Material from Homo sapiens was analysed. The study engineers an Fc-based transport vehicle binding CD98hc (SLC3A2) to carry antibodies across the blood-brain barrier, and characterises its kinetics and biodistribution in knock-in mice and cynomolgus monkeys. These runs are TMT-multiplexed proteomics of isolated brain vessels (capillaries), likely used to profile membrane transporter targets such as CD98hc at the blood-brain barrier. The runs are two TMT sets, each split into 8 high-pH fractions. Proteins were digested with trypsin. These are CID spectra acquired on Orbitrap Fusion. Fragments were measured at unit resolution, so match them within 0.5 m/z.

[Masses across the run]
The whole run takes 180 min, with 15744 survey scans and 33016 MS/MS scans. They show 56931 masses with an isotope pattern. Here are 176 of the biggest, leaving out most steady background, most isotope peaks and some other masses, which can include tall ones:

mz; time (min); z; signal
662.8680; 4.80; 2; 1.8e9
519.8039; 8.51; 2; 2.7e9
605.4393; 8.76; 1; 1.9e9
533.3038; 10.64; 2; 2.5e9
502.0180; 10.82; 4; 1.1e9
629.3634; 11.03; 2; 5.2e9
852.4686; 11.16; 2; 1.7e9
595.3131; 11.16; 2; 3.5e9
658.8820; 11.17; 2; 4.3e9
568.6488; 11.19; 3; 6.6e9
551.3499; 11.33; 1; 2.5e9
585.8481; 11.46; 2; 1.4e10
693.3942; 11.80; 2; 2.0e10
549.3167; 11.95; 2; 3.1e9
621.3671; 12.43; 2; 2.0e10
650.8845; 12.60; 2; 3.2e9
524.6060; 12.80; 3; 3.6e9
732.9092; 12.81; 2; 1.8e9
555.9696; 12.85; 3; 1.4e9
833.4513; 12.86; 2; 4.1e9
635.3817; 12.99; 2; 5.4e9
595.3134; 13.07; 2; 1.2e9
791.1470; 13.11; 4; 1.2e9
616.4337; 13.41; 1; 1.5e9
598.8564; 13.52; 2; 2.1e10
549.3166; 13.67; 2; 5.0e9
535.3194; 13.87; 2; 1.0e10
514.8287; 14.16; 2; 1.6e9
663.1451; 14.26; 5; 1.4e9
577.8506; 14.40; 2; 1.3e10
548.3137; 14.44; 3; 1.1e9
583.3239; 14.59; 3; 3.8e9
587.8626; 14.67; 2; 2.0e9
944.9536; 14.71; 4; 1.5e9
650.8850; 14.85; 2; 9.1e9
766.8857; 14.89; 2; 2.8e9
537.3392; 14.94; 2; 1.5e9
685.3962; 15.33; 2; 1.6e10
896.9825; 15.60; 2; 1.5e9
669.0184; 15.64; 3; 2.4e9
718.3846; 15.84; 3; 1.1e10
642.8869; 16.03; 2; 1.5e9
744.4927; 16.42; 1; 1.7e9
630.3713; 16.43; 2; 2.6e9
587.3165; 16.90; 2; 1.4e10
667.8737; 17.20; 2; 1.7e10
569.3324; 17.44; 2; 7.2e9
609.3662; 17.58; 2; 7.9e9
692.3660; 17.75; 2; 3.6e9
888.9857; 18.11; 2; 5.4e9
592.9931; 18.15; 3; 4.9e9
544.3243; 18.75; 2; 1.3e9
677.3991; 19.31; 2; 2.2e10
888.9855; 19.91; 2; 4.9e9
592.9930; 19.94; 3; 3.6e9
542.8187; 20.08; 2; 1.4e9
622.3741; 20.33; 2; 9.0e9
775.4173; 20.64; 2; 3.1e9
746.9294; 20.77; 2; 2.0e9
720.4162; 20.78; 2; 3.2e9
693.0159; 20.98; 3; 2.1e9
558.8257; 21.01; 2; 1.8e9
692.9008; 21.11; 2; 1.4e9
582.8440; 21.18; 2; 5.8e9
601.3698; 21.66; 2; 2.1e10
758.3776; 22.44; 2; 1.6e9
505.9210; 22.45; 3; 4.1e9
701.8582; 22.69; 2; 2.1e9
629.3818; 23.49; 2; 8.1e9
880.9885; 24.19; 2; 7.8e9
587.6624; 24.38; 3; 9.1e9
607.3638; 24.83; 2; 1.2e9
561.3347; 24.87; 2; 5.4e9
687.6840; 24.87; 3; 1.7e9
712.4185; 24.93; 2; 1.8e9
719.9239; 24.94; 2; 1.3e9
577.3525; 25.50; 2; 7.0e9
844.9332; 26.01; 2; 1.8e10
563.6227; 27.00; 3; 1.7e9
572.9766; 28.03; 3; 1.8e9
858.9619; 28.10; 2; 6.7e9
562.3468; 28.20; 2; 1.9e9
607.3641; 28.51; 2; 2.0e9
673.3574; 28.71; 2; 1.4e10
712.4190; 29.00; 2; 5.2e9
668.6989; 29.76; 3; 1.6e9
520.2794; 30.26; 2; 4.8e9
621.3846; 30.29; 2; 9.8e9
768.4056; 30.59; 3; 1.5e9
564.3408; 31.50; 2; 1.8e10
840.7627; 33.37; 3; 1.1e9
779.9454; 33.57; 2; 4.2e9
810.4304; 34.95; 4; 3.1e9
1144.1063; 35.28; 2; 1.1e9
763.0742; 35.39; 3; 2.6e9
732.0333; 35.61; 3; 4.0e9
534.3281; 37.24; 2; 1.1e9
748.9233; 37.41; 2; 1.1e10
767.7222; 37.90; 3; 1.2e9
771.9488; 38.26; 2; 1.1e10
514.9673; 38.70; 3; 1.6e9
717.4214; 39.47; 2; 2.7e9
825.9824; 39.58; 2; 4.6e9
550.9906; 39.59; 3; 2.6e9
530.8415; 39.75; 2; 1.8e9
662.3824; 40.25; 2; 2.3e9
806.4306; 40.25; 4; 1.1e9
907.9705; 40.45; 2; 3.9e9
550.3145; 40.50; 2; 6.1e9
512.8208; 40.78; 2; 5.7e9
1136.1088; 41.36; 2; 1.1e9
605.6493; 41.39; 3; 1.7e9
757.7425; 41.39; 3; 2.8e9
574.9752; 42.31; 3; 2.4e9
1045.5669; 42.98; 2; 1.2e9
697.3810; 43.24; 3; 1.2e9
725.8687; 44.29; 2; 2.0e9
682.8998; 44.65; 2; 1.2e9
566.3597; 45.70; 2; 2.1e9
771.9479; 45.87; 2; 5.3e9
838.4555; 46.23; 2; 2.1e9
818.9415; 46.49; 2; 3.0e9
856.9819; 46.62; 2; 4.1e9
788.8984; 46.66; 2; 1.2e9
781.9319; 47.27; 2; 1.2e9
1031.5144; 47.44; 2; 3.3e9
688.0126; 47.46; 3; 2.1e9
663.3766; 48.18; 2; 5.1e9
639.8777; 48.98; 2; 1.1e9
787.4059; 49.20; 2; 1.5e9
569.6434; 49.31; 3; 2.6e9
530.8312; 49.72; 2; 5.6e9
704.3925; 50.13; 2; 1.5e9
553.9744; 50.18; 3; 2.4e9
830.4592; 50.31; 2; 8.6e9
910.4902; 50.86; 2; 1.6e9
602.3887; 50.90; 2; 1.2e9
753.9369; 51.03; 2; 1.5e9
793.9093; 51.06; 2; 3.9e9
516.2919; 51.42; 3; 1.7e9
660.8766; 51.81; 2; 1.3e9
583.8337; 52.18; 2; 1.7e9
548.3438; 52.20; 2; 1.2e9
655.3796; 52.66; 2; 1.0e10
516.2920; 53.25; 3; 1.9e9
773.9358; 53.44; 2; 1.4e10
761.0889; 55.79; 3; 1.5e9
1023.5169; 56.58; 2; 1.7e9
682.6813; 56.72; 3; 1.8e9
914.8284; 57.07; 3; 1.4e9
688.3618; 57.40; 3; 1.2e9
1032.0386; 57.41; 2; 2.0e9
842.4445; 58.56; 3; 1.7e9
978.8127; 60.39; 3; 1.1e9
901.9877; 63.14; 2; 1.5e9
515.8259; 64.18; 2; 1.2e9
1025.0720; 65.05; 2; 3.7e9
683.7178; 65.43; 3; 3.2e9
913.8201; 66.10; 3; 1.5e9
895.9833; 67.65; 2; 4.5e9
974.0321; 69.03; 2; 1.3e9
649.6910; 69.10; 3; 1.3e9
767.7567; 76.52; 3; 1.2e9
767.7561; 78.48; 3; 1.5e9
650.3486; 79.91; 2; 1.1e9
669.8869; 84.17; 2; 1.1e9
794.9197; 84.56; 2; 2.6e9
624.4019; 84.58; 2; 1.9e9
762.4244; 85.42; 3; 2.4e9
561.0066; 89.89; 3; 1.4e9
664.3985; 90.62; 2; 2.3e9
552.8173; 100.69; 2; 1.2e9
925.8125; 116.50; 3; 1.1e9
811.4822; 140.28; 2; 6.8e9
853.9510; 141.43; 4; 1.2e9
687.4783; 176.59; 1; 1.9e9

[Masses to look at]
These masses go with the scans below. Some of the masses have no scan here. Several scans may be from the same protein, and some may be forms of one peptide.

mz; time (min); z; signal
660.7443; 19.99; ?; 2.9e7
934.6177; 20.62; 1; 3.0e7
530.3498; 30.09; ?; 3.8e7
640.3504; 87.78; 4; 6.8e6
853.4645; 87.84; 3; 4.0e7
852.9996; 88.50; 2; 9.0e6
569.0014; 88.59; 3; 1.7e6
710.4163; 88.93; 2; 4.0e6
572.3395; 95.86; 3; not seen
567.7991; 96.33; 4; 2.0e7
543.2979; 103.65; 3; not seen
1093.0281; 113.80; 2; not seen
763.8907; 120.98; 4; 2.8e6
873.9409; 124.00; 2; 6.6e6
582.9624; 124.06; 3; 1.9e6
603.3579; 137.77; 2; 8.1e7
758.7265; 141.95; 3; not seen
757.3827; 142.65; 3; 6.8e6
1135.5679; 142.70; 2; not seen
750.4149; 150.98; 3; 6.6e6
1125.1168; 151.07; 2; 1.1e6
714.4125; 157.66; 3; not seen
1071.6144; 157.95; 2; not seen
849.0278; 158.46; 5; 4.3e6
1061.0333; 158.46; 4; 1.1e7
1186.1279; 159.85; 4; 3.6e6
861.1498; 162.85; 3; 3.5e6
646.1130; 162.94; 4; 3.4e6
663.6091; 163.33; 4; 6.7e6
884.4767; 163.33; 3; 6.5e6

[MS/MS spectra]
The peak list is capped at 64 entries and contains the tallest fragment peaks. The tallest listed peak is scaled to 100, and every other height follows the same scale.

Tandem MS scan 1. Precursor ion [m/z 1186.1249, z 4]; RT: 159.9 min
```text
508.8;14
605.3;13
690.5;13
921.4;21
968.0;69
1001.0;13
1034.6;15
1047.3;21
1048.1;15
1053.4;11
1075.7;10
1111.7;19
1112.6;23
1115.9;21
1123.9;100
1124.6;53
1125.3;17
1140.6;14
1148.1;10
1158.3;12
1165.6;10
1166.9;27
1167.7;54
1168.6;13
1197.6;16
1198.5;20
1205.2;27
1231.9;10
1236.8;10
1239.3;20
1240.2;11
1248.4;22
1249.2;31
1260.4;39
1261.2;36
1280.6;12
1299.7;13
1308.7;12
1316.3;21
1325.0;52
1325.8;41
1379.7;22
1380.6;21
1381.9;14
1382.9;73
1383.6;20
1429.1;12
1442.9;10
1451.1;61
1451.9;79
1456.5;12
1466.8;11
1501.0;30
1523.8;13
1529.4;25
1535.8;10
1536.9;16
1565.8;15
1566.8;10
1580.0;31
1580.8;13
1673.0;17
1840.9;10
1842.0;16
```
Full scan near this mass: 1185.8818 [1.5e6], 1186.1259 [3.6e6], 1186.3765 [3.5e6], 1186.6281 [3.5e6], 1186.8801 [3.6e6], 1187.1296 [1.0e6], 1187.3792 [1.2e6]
Sequence: (tmt)-DLFSQTLYTVSVSAVHDEGESPPVTAQETTRPVPAPTNLK(tmt) picked at isotope +1 (very low) or (tmt)-DLFSQTLYTVSVSAVHDEGESPPVTAQ(deam)ETTRPVPAPTNLK(tmt) (very low) or (tmt)-DLFSQTLYTVSVSAVHDEGESPPVTAQETTRPVPAPTN(deam)LK(tmt) (very low)
Annotation under the best match: 605.3 b3, 921.4 b6, 968.0 y25(3+), 1034.6 b7, 1047.3 b17(2+), 1053.4 y28(3+), 1111.7 b18(2+), 1123.9 y19(2+), 1158.3 y20-18(2+), 1165.6 y9, 1197.6 b8, 1231.9 y21(2+), 1239.3 b21-18(2+), 1248.4 b21(2+), 1260.4 y22(2+), 1280.6 b9-18, 1325.0 y23(2+), 1379.7 b10-18 or y37(3+), 1451.1 y25(2+), 1466.8 b11-18, 1523.8 y12, 1535.8 y27(2+) or b27-18(2+), 1565.8 b12-18, 1566.8 b12-18 iso1, 1840.9 b15

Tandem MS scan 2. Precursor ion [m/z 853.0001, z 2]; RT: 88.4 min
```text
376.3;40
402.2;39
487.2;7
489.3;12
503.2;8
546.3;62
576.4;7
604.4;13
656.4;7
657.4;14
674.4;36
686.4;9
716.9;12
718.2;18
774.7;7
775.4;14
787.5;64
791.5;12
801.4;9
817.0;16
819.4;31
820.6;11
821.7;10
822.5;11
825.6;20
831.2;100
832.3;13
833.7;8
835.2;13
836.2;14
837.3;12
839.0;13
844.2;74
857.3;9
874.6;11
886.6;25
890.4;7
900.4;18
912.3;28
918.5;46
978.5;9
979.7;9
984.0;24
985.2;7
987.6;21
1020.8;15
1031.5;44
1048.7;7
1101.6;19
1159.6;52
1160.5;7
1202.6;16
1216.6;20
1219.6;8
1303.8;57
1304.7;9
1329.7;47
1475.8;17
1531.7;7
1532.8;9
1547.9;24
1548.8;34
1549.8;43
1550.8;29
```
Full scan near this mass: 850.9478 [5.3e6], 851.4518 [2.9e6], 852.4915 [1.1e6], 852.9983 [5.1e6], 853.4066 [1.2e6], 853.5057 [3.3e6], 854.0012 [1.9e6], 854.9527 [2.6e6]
Sequence: (tmt)-GDTTNTVLQGLK(tmt) (high)
Annotation: 376.3 y1, 402.2 b2, 489.3 y2, 503.2 b3, 546.3 y3, 576.4 a4, 604.4 b4, 656.4 y4-18, 657.4 y4-17, 674.4 y4, 718.2 b5, 787.5 y5, 801.4 b6-18, 819.4 b6, 820.6 b6 iso1, 844.2 p-18(2+), 886.6 y6, 890.4 a7, 900.4 b7-18, 918.5 b7, 987.6 y7, 1031.5 b8, 1101.6 y8, 1159.6 b9, 1160.5 b9 iso1, 1202.6 y9, 1216.6 b10, 1303.8 y10, 1304.7 y10 iso1, 1329.7 b11

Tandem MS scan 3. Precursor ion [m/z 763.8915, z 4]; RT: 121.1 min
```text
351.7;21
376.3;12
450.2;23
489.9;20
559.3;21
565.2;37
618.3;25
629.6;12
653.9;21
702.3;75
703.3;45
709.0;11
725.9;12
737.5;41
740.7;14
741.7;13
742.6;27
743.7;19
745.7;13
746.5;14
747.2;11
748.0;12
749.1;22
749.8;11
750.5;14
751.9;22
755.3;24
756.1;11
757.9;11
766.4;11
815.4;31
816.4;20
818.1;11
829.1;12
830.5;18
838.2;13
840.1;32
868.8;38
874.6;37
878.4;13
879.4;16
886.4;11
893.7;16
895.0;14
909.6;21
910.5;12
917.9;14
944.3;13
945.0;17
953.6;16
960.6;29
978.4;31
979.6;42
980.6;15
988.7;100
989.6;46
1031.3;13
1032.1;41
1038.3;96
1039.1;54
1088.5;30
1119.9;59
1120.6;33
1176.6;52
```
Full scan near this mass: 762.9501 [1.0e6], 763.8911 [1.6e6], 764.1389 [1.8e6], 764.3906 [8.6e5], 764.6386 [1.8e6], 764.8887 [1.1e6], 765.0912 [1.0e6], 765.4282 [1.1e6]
Sequence: (tmt)-DSSVFILGNTDRPDASAVYLHDFQR (high)
Annotation: 351.7 y5(2+), 450.2 y3, 489.9 y7(2+), 565.2 y4, 618.3 b4, 653.9 y11(2+), 702.3 y5, 815.4 y6, 838.2 y14(2+), 878.4 b6, 909.6 b15(2+), 978.4 y7, 979.6 b17-18(2+), 988.7 b17(2+), 1038.3 b18(2+), 1119.9 b19(2+), 1176.6 b20(2+)

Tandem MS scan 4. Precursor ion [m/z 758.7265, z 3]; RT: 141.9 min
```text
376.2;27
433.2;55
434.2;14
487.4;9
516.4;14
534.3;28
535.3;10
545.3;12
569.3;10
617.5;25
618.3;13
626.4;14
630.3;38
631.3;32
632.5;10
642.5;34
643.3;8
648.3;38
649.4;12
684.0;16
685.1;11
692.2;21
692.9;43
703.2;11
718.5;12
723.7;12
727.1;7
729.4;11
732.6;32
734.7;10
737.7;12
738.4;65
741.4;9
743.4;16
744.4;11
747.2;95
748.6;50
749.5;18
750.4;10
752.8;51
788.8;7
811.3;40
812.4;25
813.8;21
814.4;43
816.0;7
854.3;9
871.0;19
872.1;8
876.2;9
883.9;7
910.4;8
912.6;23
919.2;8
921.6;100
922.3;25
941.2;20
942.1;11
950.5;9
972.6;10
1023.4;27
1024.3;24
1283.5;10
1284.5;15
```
Sequence: (tmt)-EFTGFPDPYTELNTGK(tmt) (high)
Annotation: 376.2 y1, 433.2 y2, 434.2 y2 iso1, 534.3 y3, 535.3 y3 iso1, 626.4 y9(2+), 630.3 y4-18, 642.5 b9(2+), 648.3 y4, 649.4 y4 iso1, 684.0 y10(2+) or b10-18(2+), 692.9 b10(2+), 732.6 y11(2+), 743.4 y5-18, 752.8 p-18(3+), 811.3 b5, 812.4 b5 iso1, 814.4 b12(2+), 871.0 b13(2+), 912.6 b14-18(2+), 921.6 b14(2+), 1023.4 b7, 1283.5 b9

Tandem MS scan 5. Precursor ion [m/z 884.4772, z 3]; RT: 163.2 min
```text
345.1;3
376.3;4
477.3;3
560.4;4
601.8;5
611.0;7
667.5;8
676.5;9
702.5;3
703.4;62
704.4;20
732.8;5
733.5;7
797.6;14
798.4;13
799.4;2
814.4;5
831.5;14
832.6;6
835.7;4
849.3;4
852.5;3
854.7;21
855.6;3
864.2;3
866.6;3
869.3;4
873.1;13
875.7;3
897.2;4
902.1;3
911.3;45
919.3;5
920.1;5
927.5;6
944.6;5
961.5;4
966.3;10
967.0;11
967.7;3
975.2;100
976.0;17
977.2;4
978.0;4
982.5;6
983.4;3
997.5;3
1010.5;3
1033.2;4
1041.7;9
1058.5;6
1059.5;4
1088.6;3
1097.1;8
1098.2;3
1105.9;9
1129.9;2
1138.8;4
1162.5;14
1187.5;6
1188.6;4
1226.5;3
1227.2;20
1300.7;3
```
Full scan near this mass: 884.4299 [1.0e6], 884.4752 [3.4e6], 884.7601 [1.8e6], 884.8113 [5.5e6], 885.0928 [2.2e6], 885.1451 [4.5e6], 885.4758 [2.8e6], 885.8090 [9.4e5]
Sequence: (tmt)-NLPEDAIHTMIENLQPETK(tmt) (high)
Annotation: 376.3 y1, 477.3 y2, 560.4 b8(2+), 611.0 b9(2+), 676.5 b10(2+), 703.4 y4, 704.4 y4 iso1, 797.6 b12(2+), 814.4 y5-17, 831.5 y5, 832.6 y5 iso1, 835.7 y12(2+), 852.5 b6-17, 854.7 b13(2+), 869.3 b6, 911.3 b14(2+), 944.6 y6, 966.3 b15-18(2+) or b15-17(2+), 975.2 b15(2+), 982.5 b7, 983.4 b7 iso1, 1058.5 y7, 1059.5 y7 iso1, 1187.5 y8, 1188.6 y8 iso1, 1300.7 y9

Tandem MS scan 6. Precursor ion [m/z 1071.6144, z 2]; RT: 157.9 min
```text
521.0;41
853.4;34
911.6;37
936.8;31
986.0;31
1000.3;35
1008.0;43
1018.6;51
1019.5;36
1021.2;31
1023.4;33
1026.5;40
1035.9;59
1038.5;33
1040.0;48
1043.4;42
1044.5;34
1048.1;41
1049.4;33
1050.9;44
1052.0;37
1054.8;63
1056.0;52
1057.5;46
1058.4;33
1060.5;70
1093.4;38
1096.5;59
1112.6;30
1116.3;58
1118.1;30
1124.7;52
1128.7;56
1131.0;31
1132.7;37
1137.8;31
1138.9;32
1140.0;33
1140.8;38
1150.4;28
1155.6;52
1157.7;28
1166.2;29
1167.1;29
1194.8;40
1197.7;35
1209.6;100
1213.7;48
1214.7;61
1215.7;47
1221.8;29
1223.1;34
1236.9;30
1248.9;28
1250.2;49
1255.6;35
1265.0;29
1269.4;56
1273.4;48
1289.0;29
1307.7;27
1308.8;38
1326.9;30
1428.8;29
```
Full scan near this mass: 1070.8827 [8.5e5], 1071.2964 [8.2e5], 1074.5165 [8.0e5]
Sequence: unknown

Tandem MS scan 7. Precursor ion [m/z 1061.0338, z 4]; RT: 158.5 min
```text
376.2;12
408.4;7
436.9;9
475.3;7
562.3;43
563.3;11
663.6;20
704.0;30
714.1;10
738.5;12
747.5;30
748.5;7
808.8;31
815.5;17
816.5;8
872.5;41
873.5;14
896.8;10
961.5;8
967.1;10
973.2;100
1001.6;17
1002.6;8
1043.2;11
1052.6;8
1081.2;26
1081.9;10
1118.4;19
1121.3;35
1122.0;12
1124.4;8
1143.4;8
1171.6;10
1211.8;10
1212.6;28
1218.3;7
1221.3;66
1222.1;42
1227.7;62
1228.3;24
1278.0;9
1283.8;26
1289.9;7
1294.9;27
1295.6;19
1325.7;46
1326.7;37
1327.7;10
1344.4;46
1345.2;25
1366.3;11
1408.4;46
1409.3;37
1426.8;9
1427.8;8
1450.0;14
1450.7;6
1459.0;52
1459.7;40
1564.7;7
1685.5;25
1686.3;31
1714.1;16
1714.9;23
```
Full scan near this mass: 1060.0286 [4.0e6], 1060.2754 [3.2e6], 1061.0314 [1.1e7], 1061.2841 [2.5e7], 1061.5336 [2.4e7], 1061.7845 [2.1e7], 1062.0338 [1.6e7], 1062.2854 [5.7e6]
Sequence: (tmt)-GSETSHC(cam)FTGLSPDTDYGVTVFVQTPNLEGPGVSVK(tmt) (high)
Annotation: 376.2 y1, 408.4 y6(2+), 436.9 y7(2+), 562.3 y3, 563.3 y3 iso1, 663.6 y11(2+), 704.0 b11(2+), 714.1 y12(2+), 747.5 b12(2+), 815.5 y6, 816.5 y6 iso1, 872.5 y7, 873.5 y7 iso1, 961.5 b16(2+), 1001.6 y8, 1002.6 y8 iso1, 1043.2 b17(2+), 1121.3 b19(2+), 1171.6 b20(2+), 1218.3 y21(2+), 1221.3 b21(2+), 1289.9 y34(3+), 1294.9 b22(2+), 1325.7 y11, 1326.7 y11 iso1, 1344.4 b23(2+), 1408.4 b24(2+), 1426.8 y12, 1427.8 y12 iso1, 1459.0 b25(2+), 1564.7 b27(2+), 1685.5 b29(2+), 1714.1 b30(2+)

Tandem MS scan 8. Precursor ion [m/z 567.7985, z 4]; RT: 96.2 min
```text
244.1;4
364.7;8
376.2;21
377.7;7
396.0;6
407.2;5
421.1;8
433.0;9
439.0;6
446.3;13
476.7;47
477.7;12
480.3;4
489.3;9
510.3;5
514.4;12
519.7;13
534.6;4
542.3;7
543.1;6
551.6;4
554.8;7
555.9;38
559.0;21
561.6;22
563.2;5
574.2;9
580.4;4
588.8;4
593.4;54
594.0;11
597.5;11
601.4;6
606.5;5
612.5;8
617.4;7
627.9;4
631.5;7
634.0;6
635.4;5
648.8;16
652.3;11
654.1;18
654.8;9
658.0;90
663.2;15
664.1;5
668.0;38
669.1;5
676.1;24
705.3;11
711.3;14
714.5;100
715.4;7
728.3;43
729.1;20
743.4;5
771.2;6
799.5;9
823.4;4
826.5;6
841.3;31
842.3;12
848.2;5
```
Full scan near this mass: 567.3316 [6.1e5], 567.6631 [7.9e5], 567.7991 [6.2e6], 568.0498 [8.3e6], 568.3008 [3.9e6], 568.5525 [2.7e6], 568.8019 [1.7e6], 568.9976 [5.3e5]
Sequence: HEYGSPGILEFFHHQLK(tmt) (high)
Annotation: 376.2 y1, 421.1 b8(2+), 446.3 y5(2+), 476.7 y9(3+), 489.3 y2, 514.4 y10(3+), 519.7 y6(2+), 542.3 b10(2+), 574.2 b5, 593.4 y7(2+), 617.4 y3, 658.0 y8(2+), 668.0 y15(3+), 714.5 y9(2+), 728.3 b7, 799.5 y11(2+), 826.5 b14(2+), 841.3 b8, 842.3 b8 iso1, 848.2 y12(2+)

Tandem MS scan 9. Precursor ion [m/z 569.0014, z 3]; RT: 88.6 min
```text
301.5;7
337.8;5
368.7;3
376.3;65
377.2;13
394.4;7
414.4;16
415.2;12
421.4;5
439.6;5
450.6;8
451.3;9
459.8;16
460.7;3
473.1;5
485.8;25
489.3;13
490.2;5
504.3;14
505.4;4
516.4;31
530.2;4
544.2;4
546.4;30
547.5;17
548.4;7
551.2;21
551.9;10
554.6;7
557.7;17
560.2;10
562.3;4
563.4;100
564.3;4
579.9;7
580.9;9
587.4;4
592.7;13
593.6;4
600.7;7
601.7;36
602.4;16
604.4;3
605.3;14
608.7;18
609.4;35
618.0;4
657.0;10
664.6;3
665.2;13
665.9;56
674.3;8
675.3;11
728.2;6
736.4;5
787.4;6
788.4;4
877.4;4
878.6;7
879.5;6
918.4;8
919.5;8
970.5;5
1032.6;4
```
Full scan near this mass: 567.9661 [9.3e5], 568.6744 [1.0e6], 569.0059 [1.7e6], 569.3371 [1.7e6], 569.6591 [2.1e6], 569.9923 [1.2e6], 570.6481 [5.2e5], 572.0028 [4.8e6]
Same neutral mass as scan 2, in a different charge state and at about the same time. Shared peaks include scan 2's b4, b7, y1, y2, y3, y4 and y5.
Sequence: (tmt)-GDTTNTVLQGLK(tmt) (high)
Annotation: 376.3 y1, 377.2 y1 iso1, 450.6 b7-18(2+), 459.8 b7(2+), 489.3 y2, 490.2 y2 iso1, 516.4 b8(2+), 546.4 y3, 551.2 y8(2+), 563.4 p-18(3+), 601.7 y9(2+), 604.4 b4, 608.7 b10(2+), 665.2 b11(2+), 674.3 y4, 787.4 y5, 918.4 b7

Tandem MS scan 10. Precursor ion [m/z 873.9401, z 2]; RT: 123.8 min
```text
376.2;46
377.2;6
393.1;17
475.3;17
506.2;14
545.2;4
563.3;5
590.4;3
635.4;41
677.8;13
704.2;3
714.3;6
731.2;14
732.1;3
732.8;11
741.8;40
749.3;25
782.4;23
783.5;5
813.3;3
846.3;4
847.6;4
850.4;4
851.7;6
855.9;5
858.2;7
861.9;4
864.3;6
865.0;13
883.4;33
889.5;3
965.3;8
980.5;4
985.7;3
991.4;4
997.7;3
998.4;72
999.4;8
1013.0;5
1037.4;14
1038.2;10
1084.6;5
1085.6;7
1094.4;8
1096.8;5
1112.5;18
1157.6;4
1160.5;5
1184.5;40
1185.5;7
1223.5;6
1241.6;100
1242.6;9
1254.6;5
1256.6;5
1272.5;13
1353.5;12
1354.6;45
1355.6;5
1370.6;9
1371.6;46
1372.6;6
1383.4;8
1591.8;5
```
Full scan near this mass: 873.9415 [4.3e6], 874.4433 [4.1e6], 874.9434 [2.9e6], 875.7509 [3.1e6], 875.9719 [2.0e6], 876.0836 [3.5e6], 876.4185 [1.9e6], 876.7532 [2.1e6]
Sequence: TYQIGWDTFC(cam)VK(tmt) (high)
Annotation: 376.2 y1, 377.2 y1 iso1, 393.1 b3, 475.3 y2, 506.2 b4, 545.2 b5-18, 563.3 b5, 635.4 y3, 677.8 y9(2+), 731.2 b6-18, 732.1 b6-18 iso1, 732.8 y10-18(2+), 741.8 y10(2+), 749.3 b6, 782.4 y4, 783.5 y4 iso1, 846.3 b7-18, 864.3 b7, 865.0 p-18(2+), 883.4 y5, 965.3 b8, 980.5 y6-18, 998.4 y6, 999.4 y6 iso1, 1094.4 b9-18, 1112.5 b9, 1184.5 y7, 1185.5 y7 iso1, 1223.5 y8-18, 1241.6 y8, 1242.6 y8 iso1, 1254.6 b10-18, 1272.5 b10, 1353.5 b11-18, 1354.6 y9, 1355.6 y9 iso1, 1371.6 b11, 1372.6 b11 iso1

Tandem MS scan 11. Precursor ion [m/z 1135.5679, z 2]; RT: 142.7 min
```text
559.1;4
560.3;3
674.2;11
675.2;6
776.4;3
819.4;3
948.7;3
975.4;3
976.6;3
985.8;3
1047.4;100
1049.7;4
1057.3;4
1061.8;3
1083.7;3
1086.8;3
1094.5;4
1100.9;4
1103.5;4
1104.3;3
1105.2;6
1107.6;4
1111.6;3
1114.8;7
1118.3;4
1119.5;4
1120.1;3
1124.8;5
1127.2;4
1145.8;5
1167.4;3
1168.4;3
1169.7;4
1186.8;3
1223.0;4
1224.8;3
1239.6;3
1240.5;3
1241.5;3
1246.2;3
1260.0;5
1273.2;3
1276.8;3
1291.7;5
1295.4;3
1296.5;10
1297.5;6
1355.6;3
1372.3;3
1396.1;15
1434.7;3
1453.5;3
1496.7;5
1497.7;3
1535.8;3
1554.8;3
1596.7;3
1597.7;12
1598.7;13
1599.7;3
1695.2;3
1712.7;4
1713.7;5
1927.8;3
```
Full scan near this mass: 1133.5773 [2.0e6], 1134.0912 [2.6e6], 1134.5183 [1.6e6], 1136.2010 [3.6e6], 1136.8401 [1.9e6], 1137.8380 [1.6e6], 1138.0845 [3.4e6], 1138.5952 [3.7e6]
Sequence: (tmt)-DITDTSIGAYWTSAPGMVR (low)
Annotation: 674.2 b4, 675.2 b4 iso1, 975.4 b7, 1103.5 b9, 1104.3 b9 iso1, 1434.7 b11-18, 1535.8 b12-18, 1596.7 y15

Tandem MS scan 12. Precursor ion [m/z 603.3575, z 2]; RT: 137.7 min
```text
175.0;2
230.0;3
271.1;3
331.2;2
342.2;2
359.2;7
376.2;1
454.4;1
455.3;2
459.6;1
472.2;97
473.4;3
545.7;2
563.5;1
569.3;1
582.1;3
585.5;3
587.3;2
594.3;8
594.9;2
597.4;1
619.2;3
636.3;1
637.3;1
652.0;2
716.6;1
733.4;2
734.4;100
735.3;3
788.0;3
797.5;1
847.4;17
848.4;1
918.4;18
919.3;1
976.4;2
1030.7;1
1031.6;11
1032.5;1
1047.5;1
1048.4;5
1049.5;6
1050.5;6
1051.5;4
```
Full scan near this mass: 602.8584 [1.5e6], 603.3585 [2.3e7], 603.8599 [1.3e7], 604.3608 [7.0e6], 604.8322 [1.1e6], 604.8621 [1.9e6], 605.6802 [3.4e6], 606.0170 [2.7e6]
Sequence: (tmt)-ELFDLALR (high)
Annotation: 175.0 y1, 271.1 y2-17, 331.2 a1, 472.2 y4 or b2, 587.3 y5, 594.3 p-18(2+), 619.2 b3, 734.4 y6, 735.3 y6 iso1, 847.4 y7 or b5, 918.4 b6, 919.3 b6 iso1, 1031.6 b7, 1032.5 b7 iso1

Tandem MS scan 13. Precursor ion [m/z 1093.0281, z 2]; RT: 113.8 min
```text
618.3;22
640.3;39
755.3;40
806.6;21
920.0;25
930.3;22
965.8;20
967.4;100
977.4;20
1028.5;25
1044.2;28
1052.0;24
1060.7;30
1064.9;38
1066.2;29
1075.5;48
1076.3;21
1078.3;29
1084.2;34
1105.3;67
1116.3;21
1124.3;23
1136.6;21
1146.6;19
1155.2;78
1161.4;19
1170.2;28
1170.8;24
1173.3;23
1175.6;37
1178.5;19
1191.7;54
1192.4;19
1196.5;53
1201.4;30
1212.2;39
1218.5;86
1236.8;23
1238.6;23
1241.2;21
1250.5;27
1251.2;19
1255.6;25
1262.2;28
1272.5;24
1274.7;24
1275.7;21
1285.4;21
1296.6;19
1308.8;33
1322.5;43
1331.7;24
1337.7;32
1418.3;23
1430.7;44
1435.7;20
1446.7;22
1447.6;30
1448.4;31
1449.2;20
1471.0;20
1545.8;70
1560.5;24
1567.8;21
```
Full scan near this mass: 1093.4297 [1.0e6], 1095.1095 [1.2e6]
Sequence: (tmt)-FNQMLNQIPN(deam)DYQSSR (medium)
Annotation: 640.3 y5, 755.3 y6, 967.4 y8, 977.4 b6, 1084.2 p-18(2+), 1218.5 b8, 1322.5 y11, 1430.7 b10, 1435.7 y12, 1545.8 b11

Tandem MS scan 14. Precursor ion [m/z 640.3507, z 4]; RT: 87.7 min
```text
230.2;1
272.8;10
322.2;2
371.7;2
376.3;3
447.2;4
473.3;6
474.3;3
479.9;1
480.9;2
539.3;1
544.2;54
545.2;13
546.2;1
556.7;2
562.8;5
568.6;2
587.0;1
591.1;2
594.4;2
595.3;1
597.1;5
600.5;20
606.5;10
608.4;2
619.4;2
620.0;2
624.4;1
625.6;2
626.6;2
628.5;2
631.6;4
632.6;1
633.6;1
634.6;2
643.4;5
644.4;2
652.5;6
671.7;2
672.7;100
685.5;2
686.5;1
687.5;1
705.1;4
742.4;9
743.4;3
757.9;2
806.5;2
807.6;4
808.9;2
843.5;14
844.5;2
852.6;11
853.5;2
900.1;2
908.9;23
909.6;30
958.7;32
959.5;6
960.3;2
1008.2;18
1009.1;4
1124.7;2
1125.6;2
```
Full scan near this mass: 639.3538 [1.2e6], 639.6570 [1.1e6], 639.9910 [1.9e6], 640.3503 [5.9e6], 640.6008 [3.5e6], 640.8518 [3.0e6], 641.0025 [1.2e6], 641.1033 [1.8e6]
Sequence: (tmt)-VVYSPVDGTRPSESIVVPGNTR (fairly high)
Annotation: 272.8 y5(2+), 447.2 y4, 544.2 y5, 545.2 y5 iso1, 619.4 y12-18(2+), 628.5 y12(2+), 643.4 y6, 644.4 y6 iso1, 652.5 b10(2+), 742.4 y7, 743.4 y7 iso1, 852.6 b14(2+), 908.9 b15(2+), 958.7 b16(2+), 1008.2 b17(2+)

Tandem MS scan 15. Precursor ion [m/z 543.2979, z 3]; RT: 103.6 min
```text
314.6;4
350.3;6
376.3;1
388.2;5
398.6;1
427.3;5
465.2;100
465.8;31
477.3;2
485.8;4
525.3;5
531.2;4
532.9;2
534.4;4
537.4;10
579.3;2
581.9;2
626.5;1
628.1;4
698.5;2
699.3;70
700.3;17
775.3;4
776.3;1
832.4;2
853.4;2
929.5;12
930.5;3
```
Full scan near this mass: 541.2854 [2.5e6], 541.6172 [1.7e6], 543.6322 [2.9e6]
Sequence: (tmt)-WDPAPGPVLQYR (high)
Annotation: 314.6 b3(2+), 427.3 b6(2+), 465.2 y8(2+), 525.3 b8(2+), 531.2 b2, 537.4 p-18(3+), 579.3 y4, 581.9 b9(2+), 628.1 b3, 699.3 b4, 700.3 b4 iso1, 775.3 y6, 776.3 y6 iso1, 832.4 y7, 853.4 b6, 929.5 y8, 930.5 y8 iso1

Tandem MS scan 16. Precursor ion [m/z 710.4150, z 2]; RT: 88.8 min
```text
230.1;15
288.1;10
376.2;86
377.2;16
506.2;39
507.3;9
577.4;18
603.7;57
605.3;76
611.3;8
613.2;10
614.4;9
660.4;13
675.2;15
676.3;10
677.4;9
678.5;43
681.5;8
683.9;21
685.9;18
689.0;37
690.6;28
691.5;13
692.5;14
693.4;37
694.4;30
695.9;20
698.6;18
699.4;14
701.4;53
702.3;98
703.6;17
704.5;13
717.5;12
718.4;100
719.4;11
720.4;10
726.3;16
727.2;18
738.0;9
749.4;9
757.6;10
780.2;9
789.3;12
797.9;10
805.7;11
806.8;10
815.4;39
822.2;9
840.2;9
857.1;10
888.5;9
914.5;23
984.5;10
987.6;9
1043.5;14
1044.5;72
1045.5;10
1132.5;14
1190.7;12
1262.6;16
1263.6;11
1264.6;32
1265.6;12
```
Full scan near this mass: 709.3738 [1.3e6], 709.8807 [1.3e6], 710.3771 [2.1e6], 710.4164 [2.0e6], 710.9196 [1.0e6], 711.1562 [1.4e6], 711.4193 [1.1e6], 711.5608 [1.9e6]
Sequence: (tmt)-FEVIPNDK(tmt) (high)
Annotation: 376.2 y1, 377.2 b1, 506.2 b2, 507.3 b2 iso1, 577.4 a3, 605.3 y3 or b3, 701.4 p-18(2+), 702.3 y4, 718.4 b4, 719.4 b4 iso1, 815.4 y5, 914.5 y6, 1043.5 y7, 1044.5 b7, 1045.5 b7 iso1

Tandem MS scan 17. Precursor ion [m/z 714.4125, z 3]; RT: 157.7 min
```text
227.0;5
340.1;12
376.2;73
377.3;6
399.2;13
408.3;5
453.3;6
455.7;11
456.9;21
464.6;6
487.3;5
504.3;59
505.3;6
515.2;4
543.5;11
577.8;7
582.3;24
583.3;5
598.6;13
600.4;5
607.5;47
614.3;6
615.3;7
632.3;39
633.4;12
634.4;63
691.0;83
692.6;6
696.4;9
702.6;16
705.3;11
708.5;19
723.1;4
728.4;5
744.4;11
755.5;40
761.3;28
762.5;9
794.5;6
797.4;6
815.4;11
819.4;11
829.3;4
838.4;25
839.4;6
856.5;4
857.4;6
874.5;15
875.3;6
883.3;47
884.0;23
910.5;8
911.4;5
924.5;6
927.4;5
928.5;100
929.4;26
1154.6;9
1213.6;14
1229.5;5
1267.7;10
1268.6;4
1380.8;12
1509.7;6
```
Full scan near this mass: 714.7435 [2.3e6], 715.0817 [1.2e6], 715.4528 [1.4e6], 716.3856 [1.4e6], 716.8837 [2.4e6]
Sequence: (tmt)-VDVANSLPELLEQQK(tmt) (high)
Annotation: 376.2 y1, 377.3 y1 iso1, 455.7 b7-18(2+), 487.3 y2-17, 504.3 y2, 505.3 y2 iso1, 577.8 b9(2+), 607.5 y8(2+), 615.3 y3-17, 632.3 y3, 633.4 y3 iso1, 634.4 b10(2+), 691.0 b11(2+), 708.5 p-18(3+), 728.4 b5, 744.4 y4-17, 755.5 b12(2+), 761.3 y4, 762.5 y4 iso1, 797.4 b6-18, 815.4 b6, 819.4 b13(2+), 856.5 y5-18, 857.4 y5-17, 874.5 y5, 875.3 y5 iso1, 883.3 b14(2+), 910.5 b7-18, 911.4 b7-18 iso1, 928.5 b7, 929.4 b7 iso1, 1154.6 b9, 1213.6 y8, 1267.7 b10, 1268.6 b10 iso1, 1380.8 b11, 1509.7 b12

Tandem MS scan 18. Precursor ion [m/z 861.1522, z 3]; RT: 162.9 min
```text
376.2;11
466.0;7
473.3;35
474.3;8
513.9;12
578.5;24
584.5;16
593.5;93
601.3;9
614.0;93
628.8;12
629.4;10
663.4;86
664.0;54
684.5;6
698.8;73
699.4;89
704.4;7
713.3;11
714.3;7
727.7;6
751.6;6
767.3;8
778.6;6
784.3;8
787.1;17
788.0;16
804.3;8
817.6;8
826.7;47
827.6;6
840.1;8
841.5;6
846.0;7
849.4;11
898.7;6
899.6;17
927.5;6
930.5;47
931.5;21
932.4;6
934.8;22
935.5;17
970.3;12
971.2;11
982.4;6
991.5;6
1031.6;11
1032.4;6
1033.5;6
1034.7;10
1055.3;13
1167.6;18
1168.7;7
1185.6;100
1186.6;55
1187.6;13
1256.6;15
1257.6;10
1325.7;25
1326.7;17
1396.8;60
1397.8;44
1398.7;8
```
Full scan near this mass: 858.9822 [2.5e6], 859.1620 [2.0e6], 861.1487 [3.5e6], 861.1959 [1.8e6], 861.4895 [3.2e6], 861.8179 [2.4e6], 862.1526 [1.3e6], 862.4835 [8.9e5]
Sequence: (tmt)-GVIDLAEVEAVAPGTPTMGAPK(tmt) (high)
Annotation: 376.2 y1, 473.3 y2, 474.3 y2 iso1, 513.9 b8(2+), 578.5 b9(2+), 593.5 y10(2+), 601.3 y4, 614.0 b10(2+), 628.8 y11(2+), 663.4 b11(2+), 699.4 b12(2+), 778.6 y14(2+), 817.6 b15-18(2+), 826.7 b15(2+), 927.5 b7, 930.5 y7, 931.5 y7 iso1, 991.5 b18(2+), 1031.6 y8, 1032.4 y8 iso1, 1055.3 b20(2+), 1167.6 y10-18, 1168.7 y10-18 iso1, 1185.6 y10, 1186.6 y10 iso1, 1256.6 y11, 1257.6 y11 iso1, 1325.7 b11, 1326.7 b11 iso1, 1396.8 b12, 1397.8 b12 iso1

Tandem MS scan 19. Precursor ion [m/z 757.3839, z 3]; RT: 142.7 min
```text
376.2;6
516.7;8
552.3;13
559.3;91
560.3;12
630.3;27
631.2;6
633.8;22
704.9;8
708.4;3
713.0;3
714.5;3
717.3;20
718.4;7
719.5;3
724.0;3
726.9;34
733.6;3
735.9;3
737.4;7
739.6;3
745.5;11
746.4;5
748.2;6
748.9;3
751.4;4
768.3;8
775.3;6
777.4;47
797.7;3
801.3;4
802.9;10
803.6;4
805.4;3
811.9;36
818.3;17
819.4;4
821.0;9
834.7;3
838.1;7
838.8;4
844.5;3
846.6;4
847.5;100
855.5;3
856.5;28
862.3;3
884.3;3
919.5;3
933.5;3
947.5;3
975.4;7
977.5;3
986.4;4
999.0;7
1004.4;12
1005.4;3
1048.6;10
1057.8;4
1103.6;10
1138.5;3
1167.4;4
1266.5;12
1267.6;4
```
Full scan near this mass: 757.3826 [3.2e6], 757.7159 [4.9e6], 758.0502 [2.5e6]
Sequence: (tmt)-DITDTSIGAYWTSAPGMVR (high)
Annotation: 552.3 b9(2+), 559.3 y5 or b3, 630.3 y6, 631.2 y6 iso1, 633.8 b10(2+), 704.9 y13(2+), 717.3 y7, 718.4 y7 iso1, 726.9 b11(2+), 748.2 y14(2+), 775.3 b5, 777.4 b12(2+), 811.9 b13-18(2+), 818.3 y8, 819.4 y8 iso1, 821.0 b13(2+), 844.5 b6-18, 847.5 b14-18(2+) or y16-18(2+), 856.5 y16(2+) or b14(2+), 862.3 b6, 933.5 b16(2+), 947.5 a7, 975.4 b7, 986.4 y9-18, 999.0 b17(2+), 1004.4 y9, 1005.4 y9 iso1, 1048.6 b18(2+), 1103.6 b9, 1167.4 y10, 1266.5 b10, 1267.6 b10 iso1

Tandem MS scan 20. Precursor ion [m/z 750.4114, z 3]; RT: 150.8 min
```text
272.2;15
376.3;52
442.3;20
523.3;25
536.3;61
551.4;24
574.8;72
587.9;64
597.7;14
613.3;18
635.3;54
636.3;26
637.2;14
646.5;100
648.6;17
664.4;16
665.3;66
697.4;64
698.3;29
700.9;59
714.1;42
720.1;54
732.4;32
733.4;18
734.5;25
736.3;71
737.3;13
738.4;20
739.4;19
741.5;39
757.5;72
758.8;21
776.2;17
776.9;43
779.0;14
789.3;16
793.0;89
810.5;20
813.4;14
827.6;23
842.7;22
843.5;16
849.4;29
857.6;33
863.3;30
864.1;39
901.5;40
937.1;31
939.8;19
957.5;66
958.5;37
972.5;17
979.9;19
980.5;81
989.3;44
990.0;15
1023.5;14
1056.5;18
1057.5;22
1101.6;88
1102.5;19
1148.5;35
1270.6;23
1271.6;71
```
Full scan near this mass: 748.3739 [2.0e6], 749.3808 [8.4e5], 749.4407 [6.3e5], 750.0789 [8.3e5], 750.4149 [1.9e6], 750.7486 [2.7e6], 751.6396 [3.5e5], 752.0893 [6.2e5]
Sequence: (tmt)-SLGSLTIAEPAMIAEC(cam)K(tmt) (high)
Annotation: 376.3 y1, 536.3 y2, 551.4 b9(2+), 574.8 y8(2+), 635.3 b11(2+), 665.3 y3, 700.9 b12(2+), 736.3 y4, 737.3 y4 iso1, 757.5 b13(2+), 793.0 b14(2+), 849.4 y5, 857.6 b15(2+), 901.5 b7, 972.5 b8, 980.5 y6, 1101.6 b9, 1102.5 b9 iso1, 1148.5 y8

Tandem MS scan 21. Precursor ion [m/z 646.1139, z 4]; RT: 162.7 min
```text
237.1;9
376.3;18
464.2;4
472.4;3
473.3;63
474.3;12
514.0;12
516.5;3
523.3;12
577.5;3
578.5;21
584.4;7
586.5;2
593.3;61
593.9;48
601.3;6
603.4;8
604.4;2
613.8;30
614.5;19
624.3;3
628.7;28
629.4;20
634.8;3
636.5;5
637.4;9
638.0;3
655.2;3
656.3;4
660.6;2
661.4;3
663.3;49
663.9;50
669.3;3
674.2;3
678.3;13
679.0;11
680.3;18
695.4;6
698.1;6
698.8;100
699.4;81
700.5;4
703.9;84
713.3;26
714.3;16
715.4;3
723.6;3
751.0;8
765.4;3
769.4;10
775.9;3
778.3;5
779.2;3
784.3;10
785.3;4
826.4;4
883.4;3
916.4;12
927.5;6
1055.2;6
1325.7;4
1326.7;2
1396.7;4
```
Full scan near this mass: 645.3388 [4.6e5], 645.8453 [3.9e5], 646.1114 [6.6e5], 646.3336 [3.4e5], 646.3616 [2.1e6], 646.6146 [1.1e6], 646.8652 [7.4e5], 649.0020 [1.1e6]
Same neutral mass as scan 18, at another charge and at about the same time. The peaks in common include that scan's b15(2+), b20(2+), y1, y2, y4, y10(2+), y11(2+) and y14(2+).
Sequence: (tmt)-GVIDLAEVEAVAPGTPTMGAPK(tmt) (high)
Annotation: 237.1 y2(2+), 376.3 y1, 473.3 y2, 474.3 y2 iso1, 514.0 b8(2+), 516.5 y8(2+), 578.5 b9(2+), 593.3 y10(2+), 601.3 y4, 613.8 b10(2+), 614.5 b4, 628.7 y11(2+), 663.3 b11(2+), 678.3 y12(2+), 698.8 b12(2+), 769.4 y14-18(2+), 775.9 b14(2+), 778.3 y14(2+), 826.4 b15(2+), 927.5 b7, 1055.2 b20(2+), 1325.7 b11, 1326.7 b11 iso1, 1396.7 b12

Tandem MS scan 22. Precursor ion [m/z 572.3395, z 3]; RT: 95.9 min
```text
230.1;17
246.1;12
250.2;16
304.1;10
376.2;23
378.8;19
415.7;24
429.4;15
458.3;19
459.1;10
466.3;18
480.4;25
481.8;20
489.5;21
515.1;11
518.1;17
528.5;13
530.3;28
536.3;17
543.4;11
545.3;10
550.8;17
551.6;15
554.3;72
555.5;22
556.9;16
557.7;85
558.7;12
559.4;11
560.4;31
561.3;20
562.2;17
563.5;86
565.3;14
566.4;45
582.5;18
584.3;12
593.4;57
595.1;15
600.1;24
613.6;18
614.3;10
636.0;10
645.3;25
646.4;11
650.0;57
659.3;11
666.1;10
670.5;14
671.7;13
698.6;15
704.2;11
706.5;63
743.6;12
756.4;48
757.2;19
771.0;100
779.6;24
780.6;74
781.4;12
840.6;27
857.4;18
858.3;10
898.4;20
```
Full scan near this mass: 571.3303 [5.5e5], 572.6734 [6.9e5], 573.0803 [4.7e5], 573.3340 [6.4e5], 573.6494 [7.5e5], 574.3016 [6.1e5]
Sequence: (tmt)-LRYPVTPELLER (high)
Annotation: 250.2 b2(2+), 304.1 y2, 378.8 y6(2+), 429.4 y7(2+), 480.4 b6(2+), 530.3 y4, 566.4 p-18(3+), 593.4 b8(2+), 650.0 b9(2+), 659.3 y5, 706.5 b10(2+), 756.4 y6, 757.2 y6 iso1, 771.0 b11(2+), 857.4 y7, 858.3 y7 iso1

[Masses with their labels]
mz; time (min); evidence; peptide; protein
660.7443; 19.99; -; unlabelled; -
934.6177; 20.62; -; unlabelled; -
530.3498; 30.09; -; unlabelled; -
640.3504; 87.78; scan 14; (tmt)-VVYSPVDGTRPSESIVVPGNTR; COL12A1
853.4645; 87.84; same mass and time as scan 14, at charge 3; (tmt)-VVYSPVDGTRPSESIVVPGNTR; COL12A1
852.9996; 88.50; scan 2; (tmt)-GDTTNTVLQGLK(tmt); COL12A1
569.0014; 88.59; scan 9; (tmt)-GDTTNTVLQGLK(tmt); COL12A1
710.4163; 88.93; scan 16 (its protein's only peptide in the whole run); (tmt)-FEVIPNDK(tmt); DGKB (rests on one peptide)
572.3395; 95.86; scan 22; (tmt)-LRYPVTPELLER; PLCG2
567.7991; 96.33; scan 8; HEYGSPGILEFFHHQLK(tmt); CYFIP2 (or a close relative)
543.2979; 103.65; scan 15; (tmt)-WDPAPGPVLQYR; COL12A1
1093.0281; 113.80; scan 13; (tmt)-FNQMLNQIPN(deam)DYQSSR (uncertain); COL12A1, if the peptide is right
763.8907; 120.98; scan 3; (tmt)-DSSVFILGNTDRPDASAVYLHDFQR; PLCG2
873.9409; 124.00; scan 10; TYQIGWDTFC(cam)VK(tmt); COL12A1
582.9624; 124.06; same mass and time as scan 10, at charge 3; TYQIGWDTFC(cam)VK(tmt); COL12A1
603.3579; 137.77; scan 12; (tmt)-ELFDLALR; CYFIP2
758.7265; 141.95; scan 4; (tmt)-EFTGFPDPYTELNTGK(tmt); DYSF
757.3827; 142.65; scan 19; (tmt)-DITDTSIGAYWTSAPGMVR; COL12A1
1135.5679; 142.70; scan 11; (tmt)-DITDTSIGAYWTSAPGMVR (uncertain); COL12A1, if the peptide is right
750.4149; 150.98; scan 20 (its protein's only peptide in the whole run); (tmt)-SLGSLTIAEPAMIAEC(cam)K(tmt); PDGFB (rests on one peptide)
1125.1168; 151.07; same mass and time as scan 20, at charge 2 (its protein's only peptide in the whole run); (tmt)-SLGSLTIAEPAMIAEC(cam)K(tmt); PDGFB (rests on one peptide)
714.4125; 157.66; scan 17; (tmt)-VDVANSLPELLEQQK(tmt); SYNE2
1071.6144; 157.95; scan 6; unlabelled; -
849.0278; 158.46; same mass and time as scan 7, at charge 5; (tmt)-GSETSHC(cam)FTGLSPDTDYGVTVFVQTPNLEGPGVSVK(tmt); COL12A1
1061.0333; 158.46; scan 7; (tmt)-GSETSHC(cam)FTGLSPDTDYGVTVFVQTPNLEGPGVSVK(tmt); COL12A1
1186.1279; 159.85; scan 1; (tmt)-DLFSQTLYTVSVSAVHDEGESPPVTAQETTRPVPAPTNLK(tmt) picked at isotope +1 (only a guess); COL12A1, if the peptide is right
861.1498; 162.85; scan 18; (tmt)-GVIDLAEVEAVAPGTPTMGAPK(tmt); SBF1
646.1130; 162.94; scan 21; (tmt)-GVIDLAEVEAVAPGTPTMGAPK(tmt); SBF1
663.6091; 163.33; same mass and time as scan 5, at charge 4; (tmt)-NLPEDAIHTMIENLQPETK(tmt); COL12A1
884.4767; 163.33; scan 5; (tmt)-NLPEDAIHTMIENLQPETK(tmt); COL12A1

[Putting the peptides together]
- Scans 2, 5, 7, 9, 10, 14, 15 and 19: 7 peptides of Collagen alpha-1(XII) chain (COL12A1, Q99715). These scans cover residues 863-874, 915-933, 952-970, 1954-1987, 2212-2223 and 2252-2287 of its 3063 residues. Scans 1, 11 and 13 may belong here too.
- Scans 3 and 22: 2 peptides of 1-phosphatidylinositol 4,5-bisphosphate phosphodiesterase gamma-2 (PLCG2, P16885). These scans cover residues 224-248 and 731-742 of its 1265 residues.
- Scans 8 and 12: 2 peptides of Cytoplasmic FMR1-interacting protein 2 (CYFIP2, Q96F07). These scans cover residues 388-395 and 989-1005 of its 1278 residues. 1 of the peptides could also come from a close relative.